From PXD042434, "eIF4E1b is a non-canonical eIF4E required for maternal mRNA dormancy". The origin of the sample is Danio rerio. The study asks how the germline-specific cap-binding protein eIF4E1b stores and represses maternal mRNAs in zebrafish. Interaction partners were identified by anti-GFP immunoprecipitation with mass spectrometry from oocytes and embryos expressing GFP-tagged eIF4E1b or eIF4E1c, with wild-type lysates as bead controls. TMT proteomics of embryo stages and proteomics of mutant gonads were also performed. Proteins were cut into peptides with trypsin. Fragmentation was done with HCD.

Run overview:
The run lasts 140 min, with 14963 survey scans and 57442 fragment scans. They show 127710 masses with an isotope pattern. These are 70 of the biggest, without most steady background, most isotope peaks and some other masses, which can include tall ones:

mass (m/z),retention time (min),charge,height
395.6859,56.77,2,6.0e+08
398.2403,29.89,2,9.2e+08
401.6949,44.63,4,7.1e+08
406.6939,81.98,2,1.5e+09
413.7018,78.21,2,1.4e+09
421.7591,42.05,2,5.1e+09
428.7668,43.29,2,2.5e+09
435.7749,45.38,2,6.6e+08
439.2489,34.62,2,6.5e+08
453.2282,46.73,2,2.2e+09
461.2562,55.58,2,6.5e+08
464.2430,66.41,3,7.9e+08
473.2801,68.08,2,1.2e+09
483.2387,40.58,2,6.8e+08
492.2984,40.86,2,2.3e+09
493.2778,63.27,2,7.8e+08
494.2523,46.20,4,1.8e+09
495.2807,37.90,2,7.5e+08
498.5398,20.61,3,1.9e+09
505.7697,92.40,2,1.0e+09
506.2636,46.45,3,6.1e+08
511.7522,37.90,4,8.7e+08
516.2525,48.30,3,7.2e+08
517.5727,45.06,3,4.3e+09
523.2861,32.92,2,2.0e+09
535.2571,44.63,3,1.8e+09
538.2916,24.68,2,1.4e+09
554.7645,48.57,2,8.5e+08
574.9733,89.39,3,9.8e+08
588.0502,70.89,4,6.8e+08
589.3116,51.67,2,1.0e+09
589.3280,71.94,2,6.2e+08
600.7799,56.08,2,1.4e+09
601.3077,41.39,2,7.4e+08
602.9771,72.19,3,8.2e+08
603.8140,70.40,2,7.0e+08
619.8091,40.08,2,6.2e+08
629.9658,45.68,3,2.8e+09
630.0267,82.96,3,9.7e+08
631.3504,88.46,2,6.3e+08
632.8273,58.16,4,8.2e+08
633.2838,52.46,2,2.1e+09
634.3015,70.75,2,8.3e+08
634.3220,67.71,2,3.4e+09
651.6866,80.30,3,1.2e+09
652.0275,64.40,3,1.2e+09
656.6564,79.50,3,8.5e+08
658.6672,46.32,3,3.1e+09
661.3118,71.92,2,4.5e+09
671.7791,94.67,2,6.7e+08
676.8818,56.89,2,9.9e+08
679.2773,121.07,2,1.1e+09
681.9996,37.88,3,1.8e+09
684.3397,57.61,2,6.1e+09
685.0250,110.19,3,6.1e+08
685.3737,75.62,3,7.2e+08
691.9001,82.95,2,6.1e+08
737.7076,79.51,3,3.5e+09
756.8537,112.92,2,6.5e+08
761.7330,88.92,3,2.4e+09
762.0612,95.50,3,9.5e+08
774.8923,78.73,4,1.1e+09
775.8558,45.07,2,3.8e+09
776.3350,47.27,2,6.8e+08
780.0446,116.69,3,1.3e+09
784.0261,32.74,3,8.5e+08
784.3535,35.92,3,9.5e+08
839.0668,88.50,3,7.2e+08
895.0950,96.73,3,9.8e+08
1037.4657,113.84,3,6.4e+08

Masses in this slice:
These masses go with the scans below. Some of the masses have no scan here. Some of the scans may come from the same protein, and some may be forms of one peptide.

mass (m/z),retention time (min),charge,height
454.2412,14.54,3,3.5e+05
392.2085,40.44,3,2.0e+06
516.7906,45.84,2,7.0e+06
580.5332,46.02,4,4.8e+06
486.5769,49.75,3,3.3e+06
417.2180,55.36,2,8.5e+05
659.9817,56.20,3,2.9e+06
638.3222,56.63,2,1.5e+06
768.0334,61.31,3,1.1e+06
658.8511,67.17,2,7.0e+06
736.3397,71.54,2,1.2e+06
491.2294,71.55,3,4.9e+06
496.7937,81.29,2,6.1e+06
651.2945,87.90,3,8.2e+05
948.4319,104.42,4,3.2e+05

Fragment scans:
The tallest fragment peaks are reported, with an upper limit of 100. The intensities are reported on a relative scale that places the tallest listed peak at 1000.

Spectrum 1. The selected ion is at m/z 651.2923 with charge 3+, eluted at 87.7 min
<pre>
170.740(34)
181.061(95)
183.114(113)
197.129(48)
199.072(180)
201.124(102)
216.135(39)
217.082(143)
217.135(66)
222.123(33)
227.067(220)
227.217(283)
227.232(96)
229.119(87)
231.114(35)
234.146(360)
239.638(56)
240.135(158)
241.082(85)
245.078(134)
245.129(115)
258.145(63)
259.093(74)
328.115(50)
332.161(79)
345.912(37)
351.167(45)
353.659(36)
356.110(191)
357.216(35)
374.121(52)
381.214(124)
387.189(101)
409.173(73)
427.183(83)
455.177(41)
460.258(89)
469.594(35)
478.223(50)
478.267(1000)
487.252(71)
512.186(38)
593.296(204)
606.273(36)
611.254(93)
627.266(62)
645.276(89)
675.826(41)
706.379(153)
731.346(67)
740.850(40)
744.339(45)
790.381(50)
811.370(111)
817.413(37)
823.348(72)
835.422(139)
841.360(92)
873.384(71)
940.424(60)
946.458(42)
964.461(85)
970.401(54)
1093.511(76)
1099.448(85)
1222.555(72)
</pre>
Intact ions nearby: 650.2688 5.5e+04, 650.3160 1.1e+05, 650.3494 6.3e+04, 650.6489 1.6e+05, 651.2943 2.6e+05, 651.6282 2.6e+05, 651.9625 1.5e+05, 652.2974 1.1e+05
Fragment ions: [(234.146, "y2"), (381.214, "y3"), (478.267, "y4"), (239.638, "y4++"), (593.296, "y5"), (706.379, "y6"), (835.422, "y7"), (964.461, "y8"), (1093.511, "y9"), (1222.555, "y10"), (675.826, "y11++"), (245.078, "b2"), (374.121, "b3"), (216.135, "y2-H2O"), (460.258, "y4-H2O"), (817.413, "y7-H2O"), (946.458, "y8-H2O"), (731.346, "y12-H2O++"), (227.067, "b2-H2O"), (356.110, "b3-H2O"), (455.177, "b4-H2O"), (841.360, "b7-H2O"), (970.401, "b8-H2O"), (1099.448, "b9-H2O"), (217.082, "a2"), (201.124, "int(EV-CO)"), (217.135, "int(PF-CO)"), (229.119, "int(EV)"), (240.135, "int(EK-H2O)"), (241.082, "int(EE-H2O)"), (245.129, "int(PF)"), (258.145, "int(EK)"), (259.093, "int(EE)"), (332.161, "int(PFS)"), (357.216, "int(VEK)"), (387.189, "int(EKE)")]
First choice: EDEVEKEEEELDPFSK, 0.99
Source protein: Zinc finger protein 318 isoform X1 (znf318, A0AC58H3P5)

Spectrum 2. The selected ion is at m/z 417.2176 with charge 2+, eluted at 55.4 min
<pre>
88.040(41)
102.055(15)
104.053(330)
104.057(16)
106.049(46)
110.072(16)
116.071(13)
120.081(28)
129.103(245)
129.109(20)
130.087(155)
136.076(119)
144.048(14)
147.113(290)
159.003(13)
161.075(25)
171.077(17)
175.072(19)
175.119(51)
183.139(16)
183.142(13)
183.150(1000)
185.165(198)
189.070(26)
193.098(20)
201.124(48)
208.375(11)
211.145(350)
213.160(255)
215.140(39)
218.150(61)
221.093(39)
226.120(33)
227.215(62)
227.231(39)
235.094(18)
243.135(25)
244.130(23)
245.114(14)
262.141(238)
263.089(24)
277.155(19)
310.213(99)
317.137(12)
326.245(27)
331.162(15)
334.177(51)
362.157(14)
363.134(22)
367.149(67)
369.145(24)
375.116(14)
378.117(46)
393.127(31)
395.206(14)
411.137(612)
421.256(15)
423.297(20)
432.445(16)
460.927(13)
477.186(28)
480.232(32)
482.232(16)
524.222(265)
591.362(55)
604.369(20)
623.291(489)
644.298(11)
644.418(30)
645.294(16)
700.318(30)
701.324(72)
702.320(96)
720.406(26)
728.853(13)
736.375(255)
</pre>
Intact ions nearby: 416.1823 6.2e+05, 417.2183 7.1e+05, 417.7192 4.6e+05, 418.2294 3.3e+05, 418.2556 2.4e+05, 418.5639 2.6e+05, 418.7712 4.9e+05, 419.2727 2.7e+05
Fragment ions: [(147.113, "y1"), (262.141, "y2"), (411.137, "y3"), (524.222, "y4"), (623.291, "y5"), (736.375, "y6"), (211.145, "b2"), (310.213, "b3"), (423.297, "b4"), (129.103, "y1-H2O"), (130.087, "y1-NH3"), (244.130, "y2-H2O"), (245.114, "y2-NH3"), (393.127, "y3-H2O"), (183.150, "a2"), (185.165, "int(IV-CO)"), (213.160, "int(IV)"), (235.094, "int(IC[+45.9877]-CO)"), (263.089, "int(IC[+45.9877])"), (326.245, "int(IVI)"), (362.157, "int(VIC[+45.9877])"), (378.117, "int(IC[+45.9877]D)"), (477.186, "int(VIC[+45.9877]D)"), (88.040, "D immonium")]
First choice: PIVIC[+45.9877]DK, 0.90
Source protein: Glutamine--fructose-6-phosphate aminotransferase [isomerizing] 1 isoform X1 (gfpt1, A0AC58G7W6)

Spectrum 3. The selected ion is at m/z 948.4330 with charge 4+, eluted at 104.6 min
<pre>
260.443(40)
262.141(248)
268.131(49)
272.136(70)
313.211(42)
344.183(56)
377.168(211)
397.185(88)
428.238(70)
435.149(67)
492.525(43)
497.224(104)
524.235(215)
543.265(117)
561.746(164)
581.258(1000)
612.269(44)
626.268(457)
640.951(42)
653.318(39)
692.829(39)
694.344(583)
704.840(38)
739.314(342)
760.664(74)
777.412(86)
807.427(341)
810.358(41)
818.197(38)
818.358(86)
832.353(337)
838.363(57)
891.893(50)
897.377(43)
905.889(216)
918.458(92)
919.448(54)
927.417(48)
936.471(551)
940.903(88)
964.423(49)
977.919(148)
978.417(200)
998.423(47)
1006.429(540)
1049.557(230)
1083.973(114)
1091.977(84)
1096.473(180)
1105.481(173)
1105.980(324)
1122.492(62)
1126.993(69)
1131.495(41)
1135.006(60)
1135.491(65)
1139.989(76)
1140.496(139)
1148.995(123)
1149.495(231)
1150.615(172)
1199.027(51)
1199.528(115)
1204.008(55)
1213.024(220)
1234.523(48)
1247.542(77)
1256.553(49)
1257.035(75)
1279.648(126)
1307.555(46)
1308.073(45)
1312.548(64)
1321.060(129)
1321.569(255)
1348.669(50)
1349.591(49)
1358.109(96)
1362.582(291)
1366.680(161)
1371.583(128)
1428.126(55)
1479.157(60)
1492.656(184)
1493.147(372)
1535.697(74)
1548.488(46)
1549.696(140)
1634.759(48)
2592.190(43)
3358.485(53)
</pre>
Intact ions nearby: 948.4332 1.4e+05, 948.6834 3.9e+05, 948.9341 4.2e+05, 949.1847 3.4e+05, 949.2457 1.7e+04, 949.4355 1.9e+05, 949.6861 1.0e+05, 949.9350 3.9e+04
Fragment ions: -
First choice: no reliable match

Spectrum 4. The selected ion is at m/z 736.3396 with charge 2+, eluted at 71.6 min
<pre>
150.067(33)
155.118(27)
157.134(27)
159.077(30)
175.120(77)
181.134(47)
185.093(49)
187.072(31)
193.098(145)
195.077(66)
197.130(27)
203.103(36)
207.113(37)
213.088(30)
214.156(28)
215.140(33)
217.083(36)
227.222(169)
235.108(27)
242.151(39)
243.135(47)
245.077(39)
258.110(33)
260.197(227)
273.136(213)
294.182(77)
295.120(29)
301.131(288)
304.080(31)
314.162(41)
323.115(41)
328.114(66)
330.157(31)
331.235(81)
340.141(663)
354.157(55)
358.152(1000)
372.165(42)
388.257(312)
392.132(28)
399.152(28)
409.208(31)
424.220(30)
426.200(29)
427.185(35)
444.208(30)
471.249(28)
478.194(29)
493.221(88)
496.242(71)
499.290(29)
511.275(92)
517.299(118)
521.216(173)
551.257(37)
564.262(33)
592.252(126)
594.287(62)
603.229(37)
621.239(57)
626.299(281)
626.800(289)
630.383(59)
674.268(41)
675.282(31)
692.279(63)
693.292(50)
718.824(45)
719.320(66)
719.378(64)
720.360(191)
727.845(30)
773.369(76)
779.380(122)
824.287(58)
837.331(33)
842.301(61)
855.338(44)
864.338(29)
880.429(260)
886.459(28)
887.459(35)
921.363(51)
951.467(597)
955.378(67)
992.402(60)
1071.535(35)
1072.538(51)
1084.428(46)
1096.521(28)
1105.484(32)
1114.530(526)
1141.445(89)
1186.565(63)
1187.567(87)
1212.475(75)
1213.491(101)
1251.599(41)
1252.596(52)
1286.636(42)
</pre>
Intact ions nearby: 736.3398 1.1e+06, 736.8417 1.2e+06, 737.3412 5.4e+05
Fragment ions: [(260.197, "y2"), (331.235, "y3"), (388.257, "y4"), (517.299, "y5"), (630.383, "y6"), (779.380, "y7"), (880.429, "y8"), (951.467, "y9"), (1114.530, "y10"), (1251.599, "y11"), (626.299, "y11++"), (358.152, "b3"), (521.216, "b4"), (592.252, "b5"), (842.301, "b7"), (955.378, "b8"), (478.194, "b8++"), (1084.428, "b9"), (1141.445, "b10"), (1212.475, "b11"), (499.290, "y5-H2O"), (1096.521, "y10-H2O"), (340.141, "b3-H2O"), (824.287, "b7-H2O"), (193.098, "a2"), (330.157, "a3"), (493.221, "a4"), (564.262, "a5"), (159.077, "int(EG-CO)"), (187.072, "int(EG)"), (207.113, "int(YA-CO)"), (215.140, "int(LE-CO)"), (235.108, "int(YA)"), (242.151, "int(GAL)"), (243.135, "int(LE)"), (258.110, "int(EGA)"), (273.136, "int(YH-CO)"), (301.131, "int(YH)"), (372.165, "int(HYA)"), (392.132, "int(C[+45.9877]LE)"), (626.800, "y11++ isotope"), (1252.596, "y11 isotope")]
First choice: GYHYATC[+45.9877]LEGALK, 0.90
Source protein: Glutamine--fructose-6-phosphate aminotransferase [isomerizing] 1 isoform X1 (gfpt1, A0AC58G7W6)

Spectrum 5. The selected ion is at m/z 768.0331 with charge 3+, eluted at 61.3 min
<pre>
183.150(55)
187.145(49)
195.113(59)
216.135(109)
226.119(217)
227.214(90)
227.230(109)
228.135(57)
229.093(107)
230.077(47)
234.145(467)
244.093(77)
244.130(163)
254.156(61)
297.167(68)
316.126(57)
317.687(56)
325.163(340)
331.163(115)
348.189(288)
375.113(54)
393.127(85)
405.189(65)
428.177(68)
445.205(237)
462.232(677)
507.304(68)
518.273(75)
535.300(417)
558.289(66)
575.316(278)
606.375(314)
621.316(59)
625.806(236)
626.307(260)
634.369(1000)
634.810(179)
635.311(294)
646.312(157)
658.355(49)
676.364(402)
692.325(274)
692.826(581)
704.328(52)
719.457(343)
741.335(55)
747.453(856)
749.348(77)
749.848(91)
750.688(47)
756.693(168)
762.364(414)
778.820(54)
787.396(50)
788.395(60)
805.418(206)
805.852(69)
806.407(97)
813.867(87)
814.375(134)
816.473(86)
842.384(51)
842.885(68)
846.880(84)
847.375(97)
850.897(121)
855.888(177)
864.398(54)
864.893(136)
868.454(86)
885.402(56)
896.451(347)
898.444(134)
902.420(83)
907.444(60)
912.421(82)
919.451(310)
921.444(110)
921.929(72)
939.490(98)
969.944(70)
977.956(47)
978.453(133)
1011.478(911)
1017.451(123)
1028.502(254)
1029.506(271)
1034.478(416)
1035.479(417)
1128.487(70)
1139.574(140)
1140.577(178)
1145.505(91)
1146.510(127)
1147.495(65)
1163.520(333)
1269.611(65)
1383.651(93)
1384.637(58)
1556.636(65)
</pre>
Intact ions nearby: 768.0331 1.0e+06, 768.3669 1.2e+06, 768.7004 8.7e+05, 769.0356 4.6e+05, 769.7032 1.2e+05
Fragment ions: [(234.145, "y2"), (348.189, "y3"), (462.232, "y4"), (575.316, "y5"), (676.364, "y6"), (919.451, "y8"), (1034.478, "y9"), (1163.520, "y10"), (646.312, "y11++"), (325.163, "b3"), (535.300, "b5"), (634.369, "b6"), (317.687, "b6++"), (747.453, "b7"), (896.451, "b8"), (1011.478, "b9"), (1139.574, "b10"), (634.810, "b11++"), (1383.651, "b12"), (692.325, "b12++"), (749.348, "b13++"), (813.867, "b14++"), (864.398, "b15++"), (977.956, "b17++"), (216.135, "y2-H2O"), (331.163, "y3-NH3"), (445.205, "y4-NH3"), (558.289, "y5-NH3"), (658.355, "y6-H2O"), (787.396, "y7-H2O"), (902.420, "y8-NH3"), (1017.451, "y9-NH3"), (1145.505, "y10-H2O"), (405.189, "b4-NH3"), (518.273, "b5-NH3"), (625.806, "b11-H2O++"), (912.421, "b16-NH3++"), (297.167, "a3"), (507.304, "a5"), (606.375, "a6"), (719.457, "a7"), (868.454, "a8"), (762.364, "precursor-NH3+++"), (228.135, "int(IN)"), (229.093, "int(NN)"), (230.077, "int(DN)"), (244.093, "int(NE)"), (244.130, "int(DK)"), (316.126, "int(NNS)"), (393.127, "int(C[+45.9877]DK)"), (626.307, "b11-H2O++ isotope"), (749.848, "b13++ isotope"), (814.375, "b14++ isotope"), (1035.479, "y9 isotope"), (1140.577, "b10 isotope"), (1146.510, "y10-H2O isotope")]
First choice: [-17.0265]-QGRPIVIC[+45.9877]DKEDNETINNSK, 0.90
Source protein: Glutamine--fructose-6-phosphate aminotransferase [isomerizing] 1 isoform X1 (gfpt1, A0AC58G7W6)

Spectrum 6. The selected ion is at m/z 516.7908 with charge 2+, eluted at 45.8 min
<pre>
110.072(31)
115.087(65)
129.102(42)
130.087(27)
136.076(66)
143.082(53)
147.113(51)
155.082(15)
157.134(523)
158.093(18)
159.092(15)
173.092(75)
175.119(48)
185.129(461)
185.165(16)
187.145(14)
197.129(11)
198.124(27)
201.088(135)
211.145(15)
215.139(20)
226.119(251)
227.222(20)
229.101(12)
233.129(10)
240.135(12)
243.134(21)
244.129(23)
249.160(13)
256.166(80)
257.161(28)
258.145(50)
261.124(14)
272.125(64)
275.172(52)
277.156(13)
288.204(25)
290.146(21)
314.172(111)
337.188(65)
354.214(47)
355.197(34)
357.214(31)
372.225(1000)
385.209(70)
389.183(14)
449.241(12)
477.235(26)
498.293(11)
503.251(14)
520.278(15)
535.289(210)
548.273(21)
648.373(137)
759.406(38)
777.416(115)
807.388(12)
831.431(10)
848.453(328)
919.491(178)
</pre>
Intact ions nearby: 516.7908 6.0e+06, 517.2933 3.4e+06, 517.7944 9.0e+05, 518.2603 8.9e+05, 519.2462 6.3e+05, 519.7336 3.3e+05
Fragment ions: [(147.113, "y1"), (275.172, "y2"), (372.225, "y3"), (535.289, "y4"), (648.373, "y5"), (777.416, "y6"), (848.453, "y7"), (919.491, "y8"), (185.129, "b2"), (256.166, "b3"), (385.209, "b4"), (498.293, "b5"), (129.102, "y1-H2O"), (130.087, "y1-NH3"), (257.161, "y2-H2O"), (258.145, "y2-NH3"), (354.214, "y3-H2O"), (355.197, "y3-NH3"), (759.406, "y6-H2O"), (831.431, "y7-NH3"), (157.134, "a2"), (357.214, "a4"), (115.087, "int(AA-CO)"), (143.082, "int(AA)"), (173.092, "int(AE-CO)"), (198.124, "int(PQ-CO)"), (201.088, "int(AE)"), (215.139, "int(EL-CO)"), (226.119, "int(PQ)"), (233.129, "int(YP-CO)"), (243.134, "int(EL)"), (249.160, "int(LY-CO)"), (261.124, "int(YP)"), (272.125, "int(AAE)"), (277.156, "int(LY)"), (314.172, "int(AEL)"), (389.183, "int(YPQ)"), (477.235, "int(AELY)"), (503.251, "int(ELYP)"), (136.076, "Y immonium")]
First choice: LAAELYPQK, 0.99
Source protein: Glutamine--fructose-6-phosphate aminotransferase [isomerizing] 1 isoform X1 (gfpt1, A0AC58G7W6)

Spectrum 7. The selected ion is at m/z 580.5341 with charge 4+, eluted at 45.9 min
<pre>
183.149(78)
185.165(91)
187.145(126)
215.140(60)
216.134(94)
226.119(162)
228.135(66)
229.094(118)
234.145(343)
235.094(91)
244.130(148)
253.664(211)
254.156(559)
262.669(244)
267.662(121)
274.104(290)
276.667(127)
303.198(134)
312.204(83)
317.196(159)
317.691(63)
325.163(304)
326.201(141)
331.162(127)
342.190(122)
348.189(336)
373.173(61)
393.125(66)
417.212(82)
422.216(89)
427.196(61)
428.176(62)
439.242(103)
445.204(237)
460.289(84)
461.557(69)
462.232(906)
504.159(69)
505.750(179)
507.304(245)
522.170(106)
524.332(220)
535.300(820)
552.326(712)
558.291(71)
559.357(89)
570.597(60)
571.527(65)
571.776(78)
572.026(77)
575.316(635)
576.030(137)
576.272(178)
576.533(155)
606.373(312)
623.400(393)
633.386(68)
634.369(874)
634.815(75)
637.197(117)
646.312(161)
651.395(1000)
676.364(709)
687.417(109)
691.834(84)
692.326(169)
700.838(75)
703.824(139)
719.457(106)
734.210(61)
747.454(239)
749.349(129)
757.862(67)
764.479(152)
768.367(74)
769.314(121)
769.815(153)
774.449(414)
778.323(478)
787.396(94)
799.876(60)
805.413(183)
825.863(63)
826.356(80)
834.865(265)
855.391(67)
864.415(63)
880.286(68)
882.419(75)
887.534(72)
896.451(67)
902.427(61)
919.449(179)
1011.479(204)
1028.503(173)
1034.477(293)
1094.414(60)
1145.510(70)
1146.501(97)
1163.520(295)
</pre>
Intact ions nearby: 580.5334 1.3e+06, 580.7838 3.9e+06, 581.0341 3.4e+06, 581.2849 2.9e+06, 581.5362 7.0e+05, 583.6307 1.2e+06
Compared with scan 5, this peptide measures about 17.03 Da heavier. Recurring here: that scan's y3, y4, y5, y6, y8, y9, y10 and y11++. Shifted by that mass, divided by the ion's charge: that scan's b3 to 342.190, b5 to 552.326, b6 to 651.395, b6++ to 326.201, b7 to 764.479.
Fragment ions: [(234.145, "y2"), (348.189, "y3"), (462.232, "y4"), (575.316, "y5"), (676.364, "y6"), (805.413, "y7"), (919.449, "y8"), (1034.477, "y9"), (1163.520, "y10"), (646.312, "y11++"), (703.824, "y12++"), (778.323, "y13++"), (834.865, "y14++"), (342.190, "b3"), (439.242, "b4"), (552.326, "b5"), (276.667, "b5++"), (651.395, "b6"), (326.201, "b6++"), (764.479, "b7"), (1028.503, "b9"), (700.838, "b12++"), (757.862, "b13++"), (216.134, "y2-H2O"), (331.162, "y3-NH3"), (445.204, "y4-NH3"), (558.291, "y5-NH3"), (787.396, "y7-H2O"), (902.427, "y8-NH3"), (1145.510, "y10-H2O"), (1146.501, "y10-NH3"), (769.314, "y13-H2O++"), (769.815, "y13-NH3++"), (825.863, "y14-H2O++"), (826.356, "y14-NH3++"), (325.163, "b3-NH3"), (422.216, "b4-NH3"), (535.300, "b5-NH3"), (267.662, "b5-H2O++"), (633.386, "b6-H2O"), (634.369, "b6-NH3"), (317.196, "b6-H2O++"), (317.691, "b6-NH3++"), (747.454, "b7-NH3"), (896.451, "b8-NH3"), (1011.479, "b9-NH3"), (505.750, "b9-H2O++"), (634.815, "b11-NH3++"), (691.834, "b12-H2O++"), (692.326, "b12-NH3++"), (749.349, "b13-NH3++"), (524.332, "a5"), (623.400, "a6"), (576.030, "precursor-H2O++++"), (576.272, "precursor-NH3++++"), (187.145, "int(TI-CO)"), (215.140, "int(TI)"), (228.135, "int(IN)"), (229.094, "int(NN)"), (244.130, "int(DK)"), (373.173, "int(DKE)"), (393.125, "int(C[+45.9877]DK)"), (522.170, "int(C[+45.9877]DKE)")]
First choice: QGRPIVIC[+45.9877]DKEDNETINNSK, 0.90
Source protein: Glutamine--fructose-6-phosphate aminotransferase [isomerizing] 1 isoform X1 (gfpt1, A0AC58G7W6)

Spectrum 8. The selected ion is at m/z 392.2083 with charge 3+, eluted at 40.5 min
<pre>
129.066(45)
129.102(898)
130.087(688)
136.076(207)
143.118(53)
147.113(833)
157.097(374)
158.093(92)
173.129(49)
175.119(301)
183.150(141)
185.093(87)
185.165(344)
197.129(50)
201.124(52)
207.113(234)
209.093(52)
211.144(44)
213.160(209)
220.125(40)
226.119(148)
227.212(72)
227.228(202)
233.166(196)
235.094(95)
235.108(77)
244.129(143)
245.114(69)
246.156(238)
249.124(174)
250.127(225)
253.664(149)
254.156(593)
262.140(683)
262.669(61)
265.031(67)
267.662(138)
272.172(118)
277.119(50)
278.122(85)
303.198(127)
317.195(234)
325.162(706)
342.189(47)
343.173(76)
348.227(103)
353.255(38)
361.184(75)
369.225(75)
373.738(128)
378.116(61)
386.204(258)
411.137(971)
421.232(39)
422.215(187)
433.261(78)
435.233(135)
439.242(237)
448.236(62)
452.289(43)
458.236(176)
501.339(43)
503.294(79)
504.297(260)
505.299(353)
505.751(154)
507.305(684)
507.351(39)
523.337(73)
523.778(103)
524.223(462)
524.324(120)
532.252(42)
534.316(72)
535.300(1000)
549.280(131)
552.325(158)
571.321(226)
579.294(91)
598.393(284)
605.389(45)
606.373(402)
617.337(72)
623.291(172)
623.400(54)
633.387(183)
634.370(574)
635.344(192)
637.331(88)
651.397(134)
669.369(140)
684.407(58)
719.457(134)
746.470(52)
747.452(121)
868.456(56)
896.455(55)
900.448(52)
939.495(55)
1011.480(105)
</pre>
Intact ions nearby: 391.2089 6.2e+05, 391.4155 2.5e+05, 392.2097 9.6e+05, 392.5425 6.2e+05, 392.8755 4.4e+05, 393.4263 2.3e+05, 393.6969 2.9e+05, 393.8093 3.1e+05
Compared with scan 2, this peptide measures about 341.18 Da heavier. The peaks in common include that scan's y1, y2, y3, y4 and y5. Moved by the same mass: that scan's b2 to 552.325 (b5 here), b3 to 651.397 (b6 here).
Fragment ions: [(147.113, "y1"), (262.140, "y2"), (411.137, "y3"), (524.223, "y4"), (623.291, "y5"), (523.778, "y9++"), (342.189, "b3"), (439.242, "b4"), (220.125, "b4++"), (552.325, "b5"), (651.397, "b6"), (129.102, "y1-H2O"), (130.087, "y1-NH3"), (244.129, "y2-H2O"), (245.114, "y2-NH3"), (325.162, "b3-NH3"), (421.232, "b4-H2O"), (422.215, "b4-NH3"), (534.316, "b5-H2O"), (535.300, "b5-NH3"), (267.662, "b5-H2O++"), (633.387, "b6-H2O"), (634.370, "b6-NH3"), (317.195, "b6-H2O++"), (746.470, "b7-H2O"), (747.452, "b7-NH3"), (373.738, "b7-H2O++"), (896.455, "b8-NH3"), (448.236, "b8-H2O++"), (1011.480, "b9-NH3"), (505.751, "b9-H2O++"), (158.093, "a2"), (623.400, "a6"), (386.204, "precursor-H2O+++"), (183.150, "int(PI-CO)"), (185.165, "int(IV-CO)"), (211.144, "int(PI)"), (213.160, "int(IV)"), (265.031, "int(C[+45.9877]D)"), (378.116, "int(IC[+45.9877]D)")]
First choice: QGRPIVIC[+45.9877]DK, 0.90
Source protein: Glutamine--fructose-6-phosphate aminotransferase [isomerizing] 1 isoform X1 (gfpt1, A0AC58G7W6)

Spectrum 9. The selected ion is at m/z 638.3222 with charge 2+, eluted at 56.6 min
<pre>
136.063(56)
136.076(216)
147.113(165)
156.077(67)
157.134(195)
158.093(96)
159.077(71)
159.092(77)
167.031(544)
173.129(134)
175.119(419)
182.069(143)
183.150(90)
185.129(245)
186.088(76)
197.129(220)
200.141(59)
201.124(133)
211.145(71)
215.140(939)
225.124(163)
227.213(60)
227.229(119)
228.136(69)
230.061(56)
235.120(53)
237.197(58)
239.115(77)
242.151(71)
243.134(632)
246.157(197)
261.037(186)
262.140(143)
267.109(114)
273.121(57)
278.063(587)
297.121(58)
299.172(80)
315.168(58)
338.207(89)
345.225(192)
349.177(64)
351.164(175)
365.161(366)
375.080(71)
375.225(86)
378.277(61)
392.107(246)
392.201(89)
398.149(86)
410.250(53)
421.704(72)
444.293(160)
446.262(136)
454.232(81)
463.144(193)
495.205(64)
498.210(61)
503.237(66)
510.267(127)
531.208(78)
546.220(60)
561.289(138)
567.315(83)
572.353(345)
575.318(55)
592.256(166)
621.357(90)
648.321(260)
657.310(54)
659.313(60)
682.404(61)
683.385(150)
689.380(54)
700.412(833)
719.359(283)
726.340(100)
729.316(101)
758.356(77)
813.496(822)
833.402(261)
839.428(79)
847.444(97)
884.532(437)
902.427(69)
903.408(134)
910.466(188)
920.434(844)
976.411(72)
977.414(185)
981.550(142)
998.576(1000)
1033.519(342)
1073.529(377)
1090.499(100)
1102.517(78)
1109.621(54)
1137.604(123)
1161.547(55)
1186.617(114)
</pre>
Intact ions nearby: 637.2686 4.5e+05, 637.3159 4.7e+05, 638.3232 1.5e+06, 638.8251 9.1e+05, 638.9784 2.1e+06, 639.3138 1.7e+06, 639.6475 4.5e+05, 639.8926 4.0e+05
Fragment ions: [(175.119, "y1"), (246.157, "y2"), (345.225, "y3"), (444.293, "y4"), (572.353, "y5"), (700.412, "y6"), (813.496, "y7"), (884.532, "y8"), (998.576, "y9"), (278.063, "b2"), (392.107, "b3"), (463.144, "b4"), (158.093, "y1-NH3"), (683.385, "y6-NH3"), (981.550, "y9-NH3"), (261.037, "b2-NH3"), (375.080, "b3-NH3"), (299.172, "int(NAL)")]
First choice: C[+45.9877]QNALQQVVAR, 0.90
Source protein: Glutamine--fructose-6-phosphate aminotransferase [isomerizing] 1 isoform X1 (gfpt1, A0AC58G7W6)

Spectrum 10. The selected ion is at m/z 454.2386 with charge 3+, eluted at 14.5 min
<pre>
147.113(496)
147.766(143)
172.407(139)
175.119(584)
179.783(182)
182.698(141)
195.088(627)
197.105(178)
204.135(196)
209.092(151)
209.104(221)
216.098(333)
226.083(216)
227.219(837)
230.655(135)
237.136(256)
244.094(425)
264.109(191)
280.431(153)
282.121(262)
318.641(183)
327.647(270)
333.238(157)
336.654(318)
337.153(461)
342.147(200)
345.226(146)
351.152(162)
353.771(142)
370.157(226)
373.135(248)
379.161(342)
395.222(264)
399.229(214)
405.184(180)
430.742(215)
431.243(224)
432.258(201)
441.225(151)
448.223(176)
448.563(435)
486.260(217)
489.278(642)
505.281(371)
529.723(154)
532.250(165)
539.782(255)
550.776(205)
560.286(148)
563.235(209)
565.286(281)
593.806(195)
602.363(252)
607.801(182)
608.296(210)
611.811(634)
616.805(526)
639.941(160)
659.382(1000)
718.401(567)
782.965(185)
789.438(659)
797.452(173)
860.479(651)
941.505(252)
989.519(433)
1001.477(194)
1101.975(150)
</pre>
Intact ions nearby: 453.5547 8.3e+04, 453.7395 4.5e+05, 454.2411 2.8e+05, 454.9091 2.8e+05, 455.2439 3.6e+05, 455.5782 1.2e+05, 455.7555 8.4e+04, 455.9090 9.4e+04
Fragment ions: [(147.113, "y1"), (204.135, "y2"), (505.281, "y5"), (718.401, "y7"), (789.438, "y8"), (395.222, "y8++"), (860.479, "y9"), (430.742, "y9++"), (989.519, "y10"), (616.805, "y12++"), (607.801, "b12++"), (486.260, "y10-H2O++"), (550.776, "y11-H2O++"), (608.296, "y12-NH3++"), (448.563, "precursor-NH3+++"), (373.135, "int(NEE)"), (431.243, "y9++ isotope")]
First choice: KNEEAAGRPGFGK, 0.99
Source protein: Zinc finger protein 318 isoform X1 (znf318, A0AC58H3P5)

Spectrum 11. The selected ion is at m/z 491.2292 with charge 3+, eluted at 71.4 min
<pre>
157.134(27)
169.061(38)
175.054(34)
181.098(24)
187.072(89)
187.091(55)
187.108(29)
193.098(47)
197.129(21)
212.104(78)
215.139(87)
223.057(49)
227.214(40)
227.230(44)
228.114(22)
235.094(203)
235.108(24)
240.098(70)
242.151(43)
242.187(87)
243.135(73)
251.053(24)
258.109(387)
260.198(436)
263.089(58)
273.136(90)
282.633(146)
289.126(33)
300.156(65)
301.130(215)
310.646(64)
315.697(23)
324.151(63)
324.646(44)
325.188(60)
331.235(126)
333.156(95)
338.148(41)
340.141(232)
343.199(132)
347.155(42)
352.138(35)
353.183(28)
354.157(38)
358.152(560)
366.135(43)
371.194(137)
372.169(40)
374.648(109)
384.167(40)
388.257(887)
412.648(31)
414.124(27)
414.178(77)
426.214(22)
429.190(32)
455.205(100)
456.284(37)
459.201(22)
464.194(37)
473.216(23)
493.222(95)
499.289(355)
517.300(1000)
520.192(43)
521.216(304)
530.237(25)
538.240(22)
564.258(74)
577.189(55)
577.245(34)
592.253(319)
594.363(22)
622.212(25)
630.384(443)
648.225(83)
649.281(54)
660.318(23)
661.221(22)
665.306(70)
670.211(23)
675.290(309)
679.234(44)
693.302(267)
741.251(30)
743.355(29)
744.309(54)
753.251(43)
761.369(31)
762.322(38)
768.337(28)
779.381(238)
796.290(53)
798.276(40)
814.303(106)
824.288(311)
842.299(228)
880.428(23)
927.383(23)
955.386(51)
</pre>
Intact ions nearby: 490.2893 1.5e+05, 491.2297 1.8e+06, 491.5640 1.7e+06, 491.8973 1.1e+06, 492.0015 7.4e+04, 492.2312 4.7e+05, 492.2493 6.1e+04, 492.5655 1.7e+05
The same neutral mass as scan 4, at another charge and at about the same time. Shared peaks include scan 4's b8, y2, y3, y4, y5, y6, y7 and y8.
Fragment ions: [(260.198, "y2"), (331.235, "y3"), (388.257, "y4"), (517.300, "y5"), (630.384, "y6"), (315.697, "y6++"), (779.381, "y7"), (880.428, "y8"), (358.152, "b3"), (521.216, "b4"), (592.253, "b5"), (693.302, "b6"), (347.155, "b6++"), (842.299, "b7"), (955.386, "b8"), (242.187, "y2-H2O"), (499.289, "y5-H2O"), (761.369, "y7-H2O"), (340.141, "b3-H2O"), (675.290, "b6-H2O"), (338.148, "b6-H2O++"), (824.288, "b7-H2O"), (412.648, "b7-H2O++"), (193.098, "a2"), (493.222, "a4"), (564.258, "a5"), (665.306, "a6"), (814.303, "a7"), (927.383, "a8"), (169.061, "int(EG-H2O)"), (187.072, "int(EG)"), (215.139, "int(LE-CO)"), (223.057, "int(TC[+45.9877]-CO)"), (235.094, "int(C[+45.9877]L-CO)"), (235.108, "int(YA)"), (240.098, "int(EGA-H2O)"), (242.151, "int(GAL)"), (243.135, "int(LE)"), (251.053, "int(TC[+45.9877])"), (258.109, "int(EGA)"), (263.089, "int(C[+45.9877]L)"), (273.136, "int(YH-CO)"), (300.156, "int(LEG)"), (301.130, "int(YH)"), (371.194, "int(LEGA)"), (372.169, "int(HYA)"), (464.194, "int(YHY)"), (473.216, "int(HYAT)")]
First choice: GYHYATC[+45.9877]LEGALK, 0.90
Source protein: Glutamine--fructose-6-phosphate aminotransferase [isomerizing] 1 isoform X1 (gfpt1, A0AC58G7W6)

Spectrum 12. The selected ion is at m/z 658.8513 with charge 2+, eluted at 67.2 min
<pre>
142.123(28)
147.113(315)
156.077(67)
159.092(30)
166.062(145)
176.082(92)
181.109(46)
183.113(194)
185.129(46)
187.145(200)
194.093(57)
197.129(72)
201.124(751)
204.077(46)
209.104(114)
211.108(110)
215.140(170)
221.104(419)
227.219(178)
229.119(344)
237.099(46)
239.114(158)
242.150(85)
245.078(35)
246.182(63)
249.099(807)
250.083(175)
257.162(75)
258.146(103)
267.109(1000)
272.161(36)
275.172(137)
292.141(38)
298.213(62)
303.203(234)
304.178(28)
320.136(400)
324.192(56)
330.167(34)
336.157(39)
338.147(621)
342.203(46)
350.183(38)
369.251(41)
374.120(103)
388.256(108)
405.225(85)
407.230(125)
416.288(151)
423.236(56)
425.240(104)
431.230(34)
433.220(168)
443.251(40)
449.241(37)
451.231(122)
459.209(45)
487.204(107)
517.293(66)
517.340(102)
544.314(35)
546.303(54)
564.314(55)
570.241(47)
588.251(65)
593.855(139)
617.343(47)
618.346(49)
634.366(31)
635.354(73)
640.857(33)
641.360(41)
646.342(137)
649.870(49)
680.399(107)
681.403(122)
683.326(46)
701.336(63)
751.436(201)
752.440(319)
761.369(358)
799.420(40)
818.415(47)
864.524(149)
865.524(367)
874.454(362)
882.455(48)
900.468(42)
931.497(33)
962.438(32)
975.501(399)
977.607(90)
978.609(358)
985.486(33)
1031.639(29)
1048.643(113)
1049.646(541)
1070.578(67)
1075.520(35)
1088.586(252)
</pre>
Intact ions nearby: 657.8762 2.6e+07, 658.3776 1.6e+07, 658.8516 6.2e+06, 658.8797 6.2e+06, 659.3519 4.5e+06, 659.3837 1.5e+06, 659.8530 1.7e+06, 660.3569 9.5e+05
Fragment ions: [(147.113, "y1"), (275.172, "y2"), (388.256, "y3"), (646.342, "y5"), (761.369, "y6"), (874.454, "y7"), (975.501, "y8"), (1088.586, "y9"), (229.119, "b2"), (342.203, "b3"), (443.251, "b4"), (257.162, "y2-H2O"), (258.146, "y2-NH3"), (1070.578, "y9-H2O"), (211.108, "b2-H2O"), (324.192, "b3-H2O"), (425.240, "b4-H2O"), (201.124, "a2"), (330.167, "int(TLD)"), (374.120, "int(DEE)"), (459.209, "int(TLDE)"), (487.204, "int(LDEE)")]
First choice: EVLTLDEEIQK, 0.99
Source protein: Glutamine--fructose-6-phosphate aminotransferase [isomerizing] 1 isoform X1 (gfpt1, A0AC58G7W6)
Likely co-fragmented peptide: EHALLAYTLGVK/2 at m/z 657.88, with y2 246.182, b2 267.109, y3 303.203, b3 338.147, y4 416.288, b4 451.231, y5 517.340, b5 564.314, b6 635.354, y6 680.399, y7 751.436, y8 864.524, y9 977.607, y10 1048.643

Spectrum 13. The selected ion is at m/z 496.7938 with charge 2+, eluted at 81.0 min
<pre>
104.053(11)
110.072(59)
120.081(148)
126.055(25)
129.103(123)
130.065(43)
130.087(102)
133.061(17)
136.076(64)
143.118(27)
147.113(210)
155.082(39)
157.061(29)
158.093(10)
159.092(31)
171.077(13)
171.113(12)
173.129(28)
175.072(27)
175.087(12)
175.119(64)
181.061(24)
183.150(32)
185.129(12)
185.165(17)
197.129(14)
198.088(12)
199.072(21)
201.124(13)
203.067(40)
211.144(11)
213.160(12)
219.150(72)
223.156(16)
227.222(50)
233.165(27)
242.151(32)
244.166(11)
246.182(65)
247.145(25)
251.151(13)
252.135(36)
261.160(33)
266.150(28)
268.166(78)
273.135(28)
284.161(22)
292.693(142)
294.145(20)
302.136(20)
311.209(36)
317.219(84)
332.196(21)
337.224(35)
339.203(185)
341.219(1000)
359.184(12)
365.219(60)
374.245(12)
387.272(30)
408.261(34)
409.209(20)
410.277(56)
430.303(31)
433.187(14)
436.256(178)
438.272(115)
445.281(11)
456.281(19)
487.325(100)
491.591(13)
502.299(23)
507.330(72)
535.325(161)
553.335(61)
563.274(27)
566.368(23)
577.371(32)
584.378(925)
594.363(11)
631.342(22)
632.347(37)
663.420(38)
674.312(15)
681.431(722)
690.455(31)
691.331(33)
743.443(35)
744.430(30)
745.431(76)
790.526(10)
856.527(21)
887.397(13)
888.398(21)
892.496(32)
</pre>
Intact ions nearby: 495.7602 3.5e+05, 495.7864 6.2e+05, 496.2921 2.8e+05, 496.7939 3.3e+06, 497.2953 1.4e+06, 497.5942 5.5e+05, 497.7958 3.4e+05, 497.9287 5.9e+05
Fragment ions: [(147.113, "y1"), (246.182, "y2"), (317.219, "y3"), (430.303, "y4"), (487.325, "y5"), (244.166, "y5++"), (584.378, "y6"), (292.693, "y6++"), (681.431, "y7"), (341.219, "y7++"), (199.072, "b2"), (409.209, "b4"), (129.103, "y1-H2O"), (130.087, "y1-NH3"), (181.061, "b2-H2O"), (294.145, "b3-H2O"), (171.077, "a2"), (284.161, "a3"), (143.118, "int(GL-CO)"), (155.082, "int(PG)"), (171.113, "int(GL)"), (173.129, "int(SL-CO)"), (183.150, "int(LP-CO)"), (185.129, "int(LA)"), (201.124, "int(SL)"), (211.144, "int(LP)"), (242.151, "int(GLA)"), (252.135, "int(PPG)"), (268.166, "int(PGL)"), (339.203, "int(PGLA)"), (365.219, "int(LPPG)"), (436.256, "int(PPGLA)"), (438.272, "int(PGLAV)"), (535.325, "int(PPGLAV)")]
First choice: [-17.0265]-QSLPPGLAVK, 0.99
Source protein: Large ribosomal subunit protein eL38 (rpl38, Q6DGL9)

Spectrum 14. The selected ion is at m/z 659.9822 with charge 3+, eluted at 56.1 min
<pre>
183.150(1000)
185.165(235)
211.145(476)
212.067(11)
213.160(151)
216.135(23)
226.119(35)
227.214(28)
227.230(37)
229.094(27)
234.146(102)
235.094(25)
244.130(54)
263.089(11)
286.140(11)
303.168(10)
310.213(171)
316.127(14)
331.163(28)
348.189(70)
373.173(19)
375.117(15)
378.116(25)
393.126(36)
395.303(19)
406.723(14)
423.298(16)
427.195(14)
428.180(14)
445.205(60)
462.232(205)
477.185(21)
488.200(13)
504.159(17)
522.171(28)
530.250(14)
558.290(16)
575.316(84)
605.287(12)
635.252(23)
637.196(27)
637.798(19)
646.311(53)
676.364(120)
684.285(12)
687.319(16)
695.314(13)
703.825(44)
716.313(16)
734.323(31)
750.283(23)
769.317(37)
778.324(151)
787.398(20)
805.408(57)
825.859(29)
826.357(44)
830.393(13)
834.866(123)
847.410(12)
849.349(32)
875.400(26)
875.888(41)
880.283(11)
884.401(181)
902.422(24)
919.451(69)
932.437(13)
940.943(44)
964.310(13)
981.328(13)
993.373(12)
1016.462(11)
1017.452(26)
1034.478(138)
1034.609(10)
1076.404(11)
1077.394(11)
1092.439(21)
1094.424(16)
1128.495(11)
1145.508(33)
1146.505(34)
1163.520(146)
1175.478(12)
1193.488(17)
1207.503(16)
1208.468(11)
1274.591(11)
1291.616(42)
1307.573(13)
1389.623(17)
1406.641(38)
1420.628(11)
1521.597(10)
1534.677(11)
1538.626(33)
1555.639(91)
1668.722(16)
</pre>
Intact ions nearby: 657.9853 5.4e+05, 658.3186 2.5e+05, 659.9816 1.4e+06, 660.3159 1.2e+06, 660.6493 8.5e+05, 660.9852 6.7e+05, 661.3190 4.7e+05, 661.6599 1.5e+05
Relative to scan 7, the neutral mass is about 341.18 Da lighter. The peaks in common include scan 7's y7, y8, y9, y10, y11++, y12++, y13++ and y14++. Shifted by that mass, divided by the ion's charge: scan 7's b5 to 211.145 (b2 here), b6 to 310.213 (b3 here), b7 to 423.298 (b4 here), b9 to 687.319 (b6 here), b12++ to 530.250 (b9++ here).
Fragment ions: [(234.146, "y2"), (348.189, "y3"), (462.232, "y4"), (575.316, "y5"), (676.364, "y6"), (805.408, "y7"), (919.451, "y8"), (1034.478, "y9"), (1163.520, "y10"), (1291.616, "y11"), (646.311, "y11++"), (1406.641, "y12"), (703.825, "y12++"), (1555.639, "y13"), (778.324, "y13++"), (1668.722, "y14"), (834.866, "y14++"), (884.401, "y15++"), (940.943, "y16++"), (211.145, "b2"), (310.213, "b3"), (423.298, "b4"), (687.319, "b6"), (530.250, "b9++"), (216.135, "y2-H2O"), (331.163, "y3-NH3"), (445.205, "y4-NH3"), (558.290, "y5-NH3"), (787.398, "y7-H2O"), (902.422, "y8-NH3"), (1016.462, "y9-H2O"), (1017.452, "y9-NH3"), (1145.508, "y10-H2O"), (1274.591, "y11-NH3"), (637.798, "y11-NH3++"), (1389.623, "y12-NH3"), (695.314, "y12-NH3++"), (1538.626, "y13-NH3"), (769.317, "y13-H2O++"), (825.859, "y14-H2O++"), (826.357, "y14-NH3++"), (875.400, "y15-H2O++"), (875.888, "y15-NH3++"), (932.437, "y16-NH3++"), (183.150, "a2"), (395.303, "a4"), (185.165, "int(IV-CO)"), (213.160, "int(IV)"), (229.094, "int(NN)"), (235.094, "int(IC[+45.9877]-CO)"), (244.130, "int(DK)"), (263.089, "int(IC[+45.9877])"), (316.127, "int(NNS)"), (373.173, "int(DKE)"), (378.116, "int(IC[+45.9877]D)"), (393.126, "int(C[+45.9877]DK)"), (477.185, "int(VIC[+45.9877]D)"), (488.200, "int(DKED)"), (522.171, "int(C[+45.9877]DKE)"), (1146.505, "y10-H2O isotope")]
First choice: PIVIC[+45.9877]DKEDNETINNSK, 0.90
Source protein: Glutamine--fructose-6-phosphate aminotransferase [isomerizing] 1 isoform X1 (gfpt1, A0AC58G7W6)

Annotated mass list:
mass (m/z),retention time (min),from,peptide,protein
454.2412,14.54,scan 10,KNEEAAGRPGFGK,znf318
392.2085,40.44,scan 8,QGRPIVIC[+45.9877]DK,gfpt1
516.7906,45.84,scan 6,LAAELYPQK,gfpt1
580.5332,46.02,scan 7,QGRPIVIC[+45.9877]DKEDNETINNSK,gfpt1
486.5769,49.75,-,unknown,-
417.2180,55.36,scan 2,PIVIC[+45.9877]DK,gfpt1
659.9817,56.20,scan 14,PIVIC[+45.9877]DKEDNETINNSK,gfpt1
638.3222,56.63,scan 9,C[+45.9877]QNALQQVVAR,gfpt1
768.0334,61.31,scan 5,[-17.0265]-QGRPIVIC[+45.9877]DKEDNETINNSK,gfpt1
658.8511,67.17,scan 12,EVLTLDEEIQK,gfpt1
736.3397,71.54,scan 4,GYHYATC[+45.9877]LEGALK,gfpt1
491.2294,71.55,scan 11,GYHYATC[+45.9877]LEGALK,gfpt1
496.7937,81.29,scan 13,[-17.0265]-QSLPPGLAVK,rpl38
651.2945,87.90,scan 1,EDEVEKEEEELDPFSK,znf318
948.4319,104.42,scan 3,unknown,-

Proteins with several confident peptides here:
- Scans 1 and 10: 2 peptides of Zinc finger protein 318 isoform X1 (znf318, A0AC58H3P5). These scans cover residues 1317-1329 and 1354-1369 of its 2272 residues.
- Scans 2, 4, 5, 6, 7, 8, 9, 11, 12 and 14: 8 peptides of Glutamine--fructose-6-phosphate aminotransferase [isomerizing] 1 isoform X1 (gfpt1, A0AC58G7W6). These scans cover residues 520-539, 547-559 and 603-633 of its 707 residues.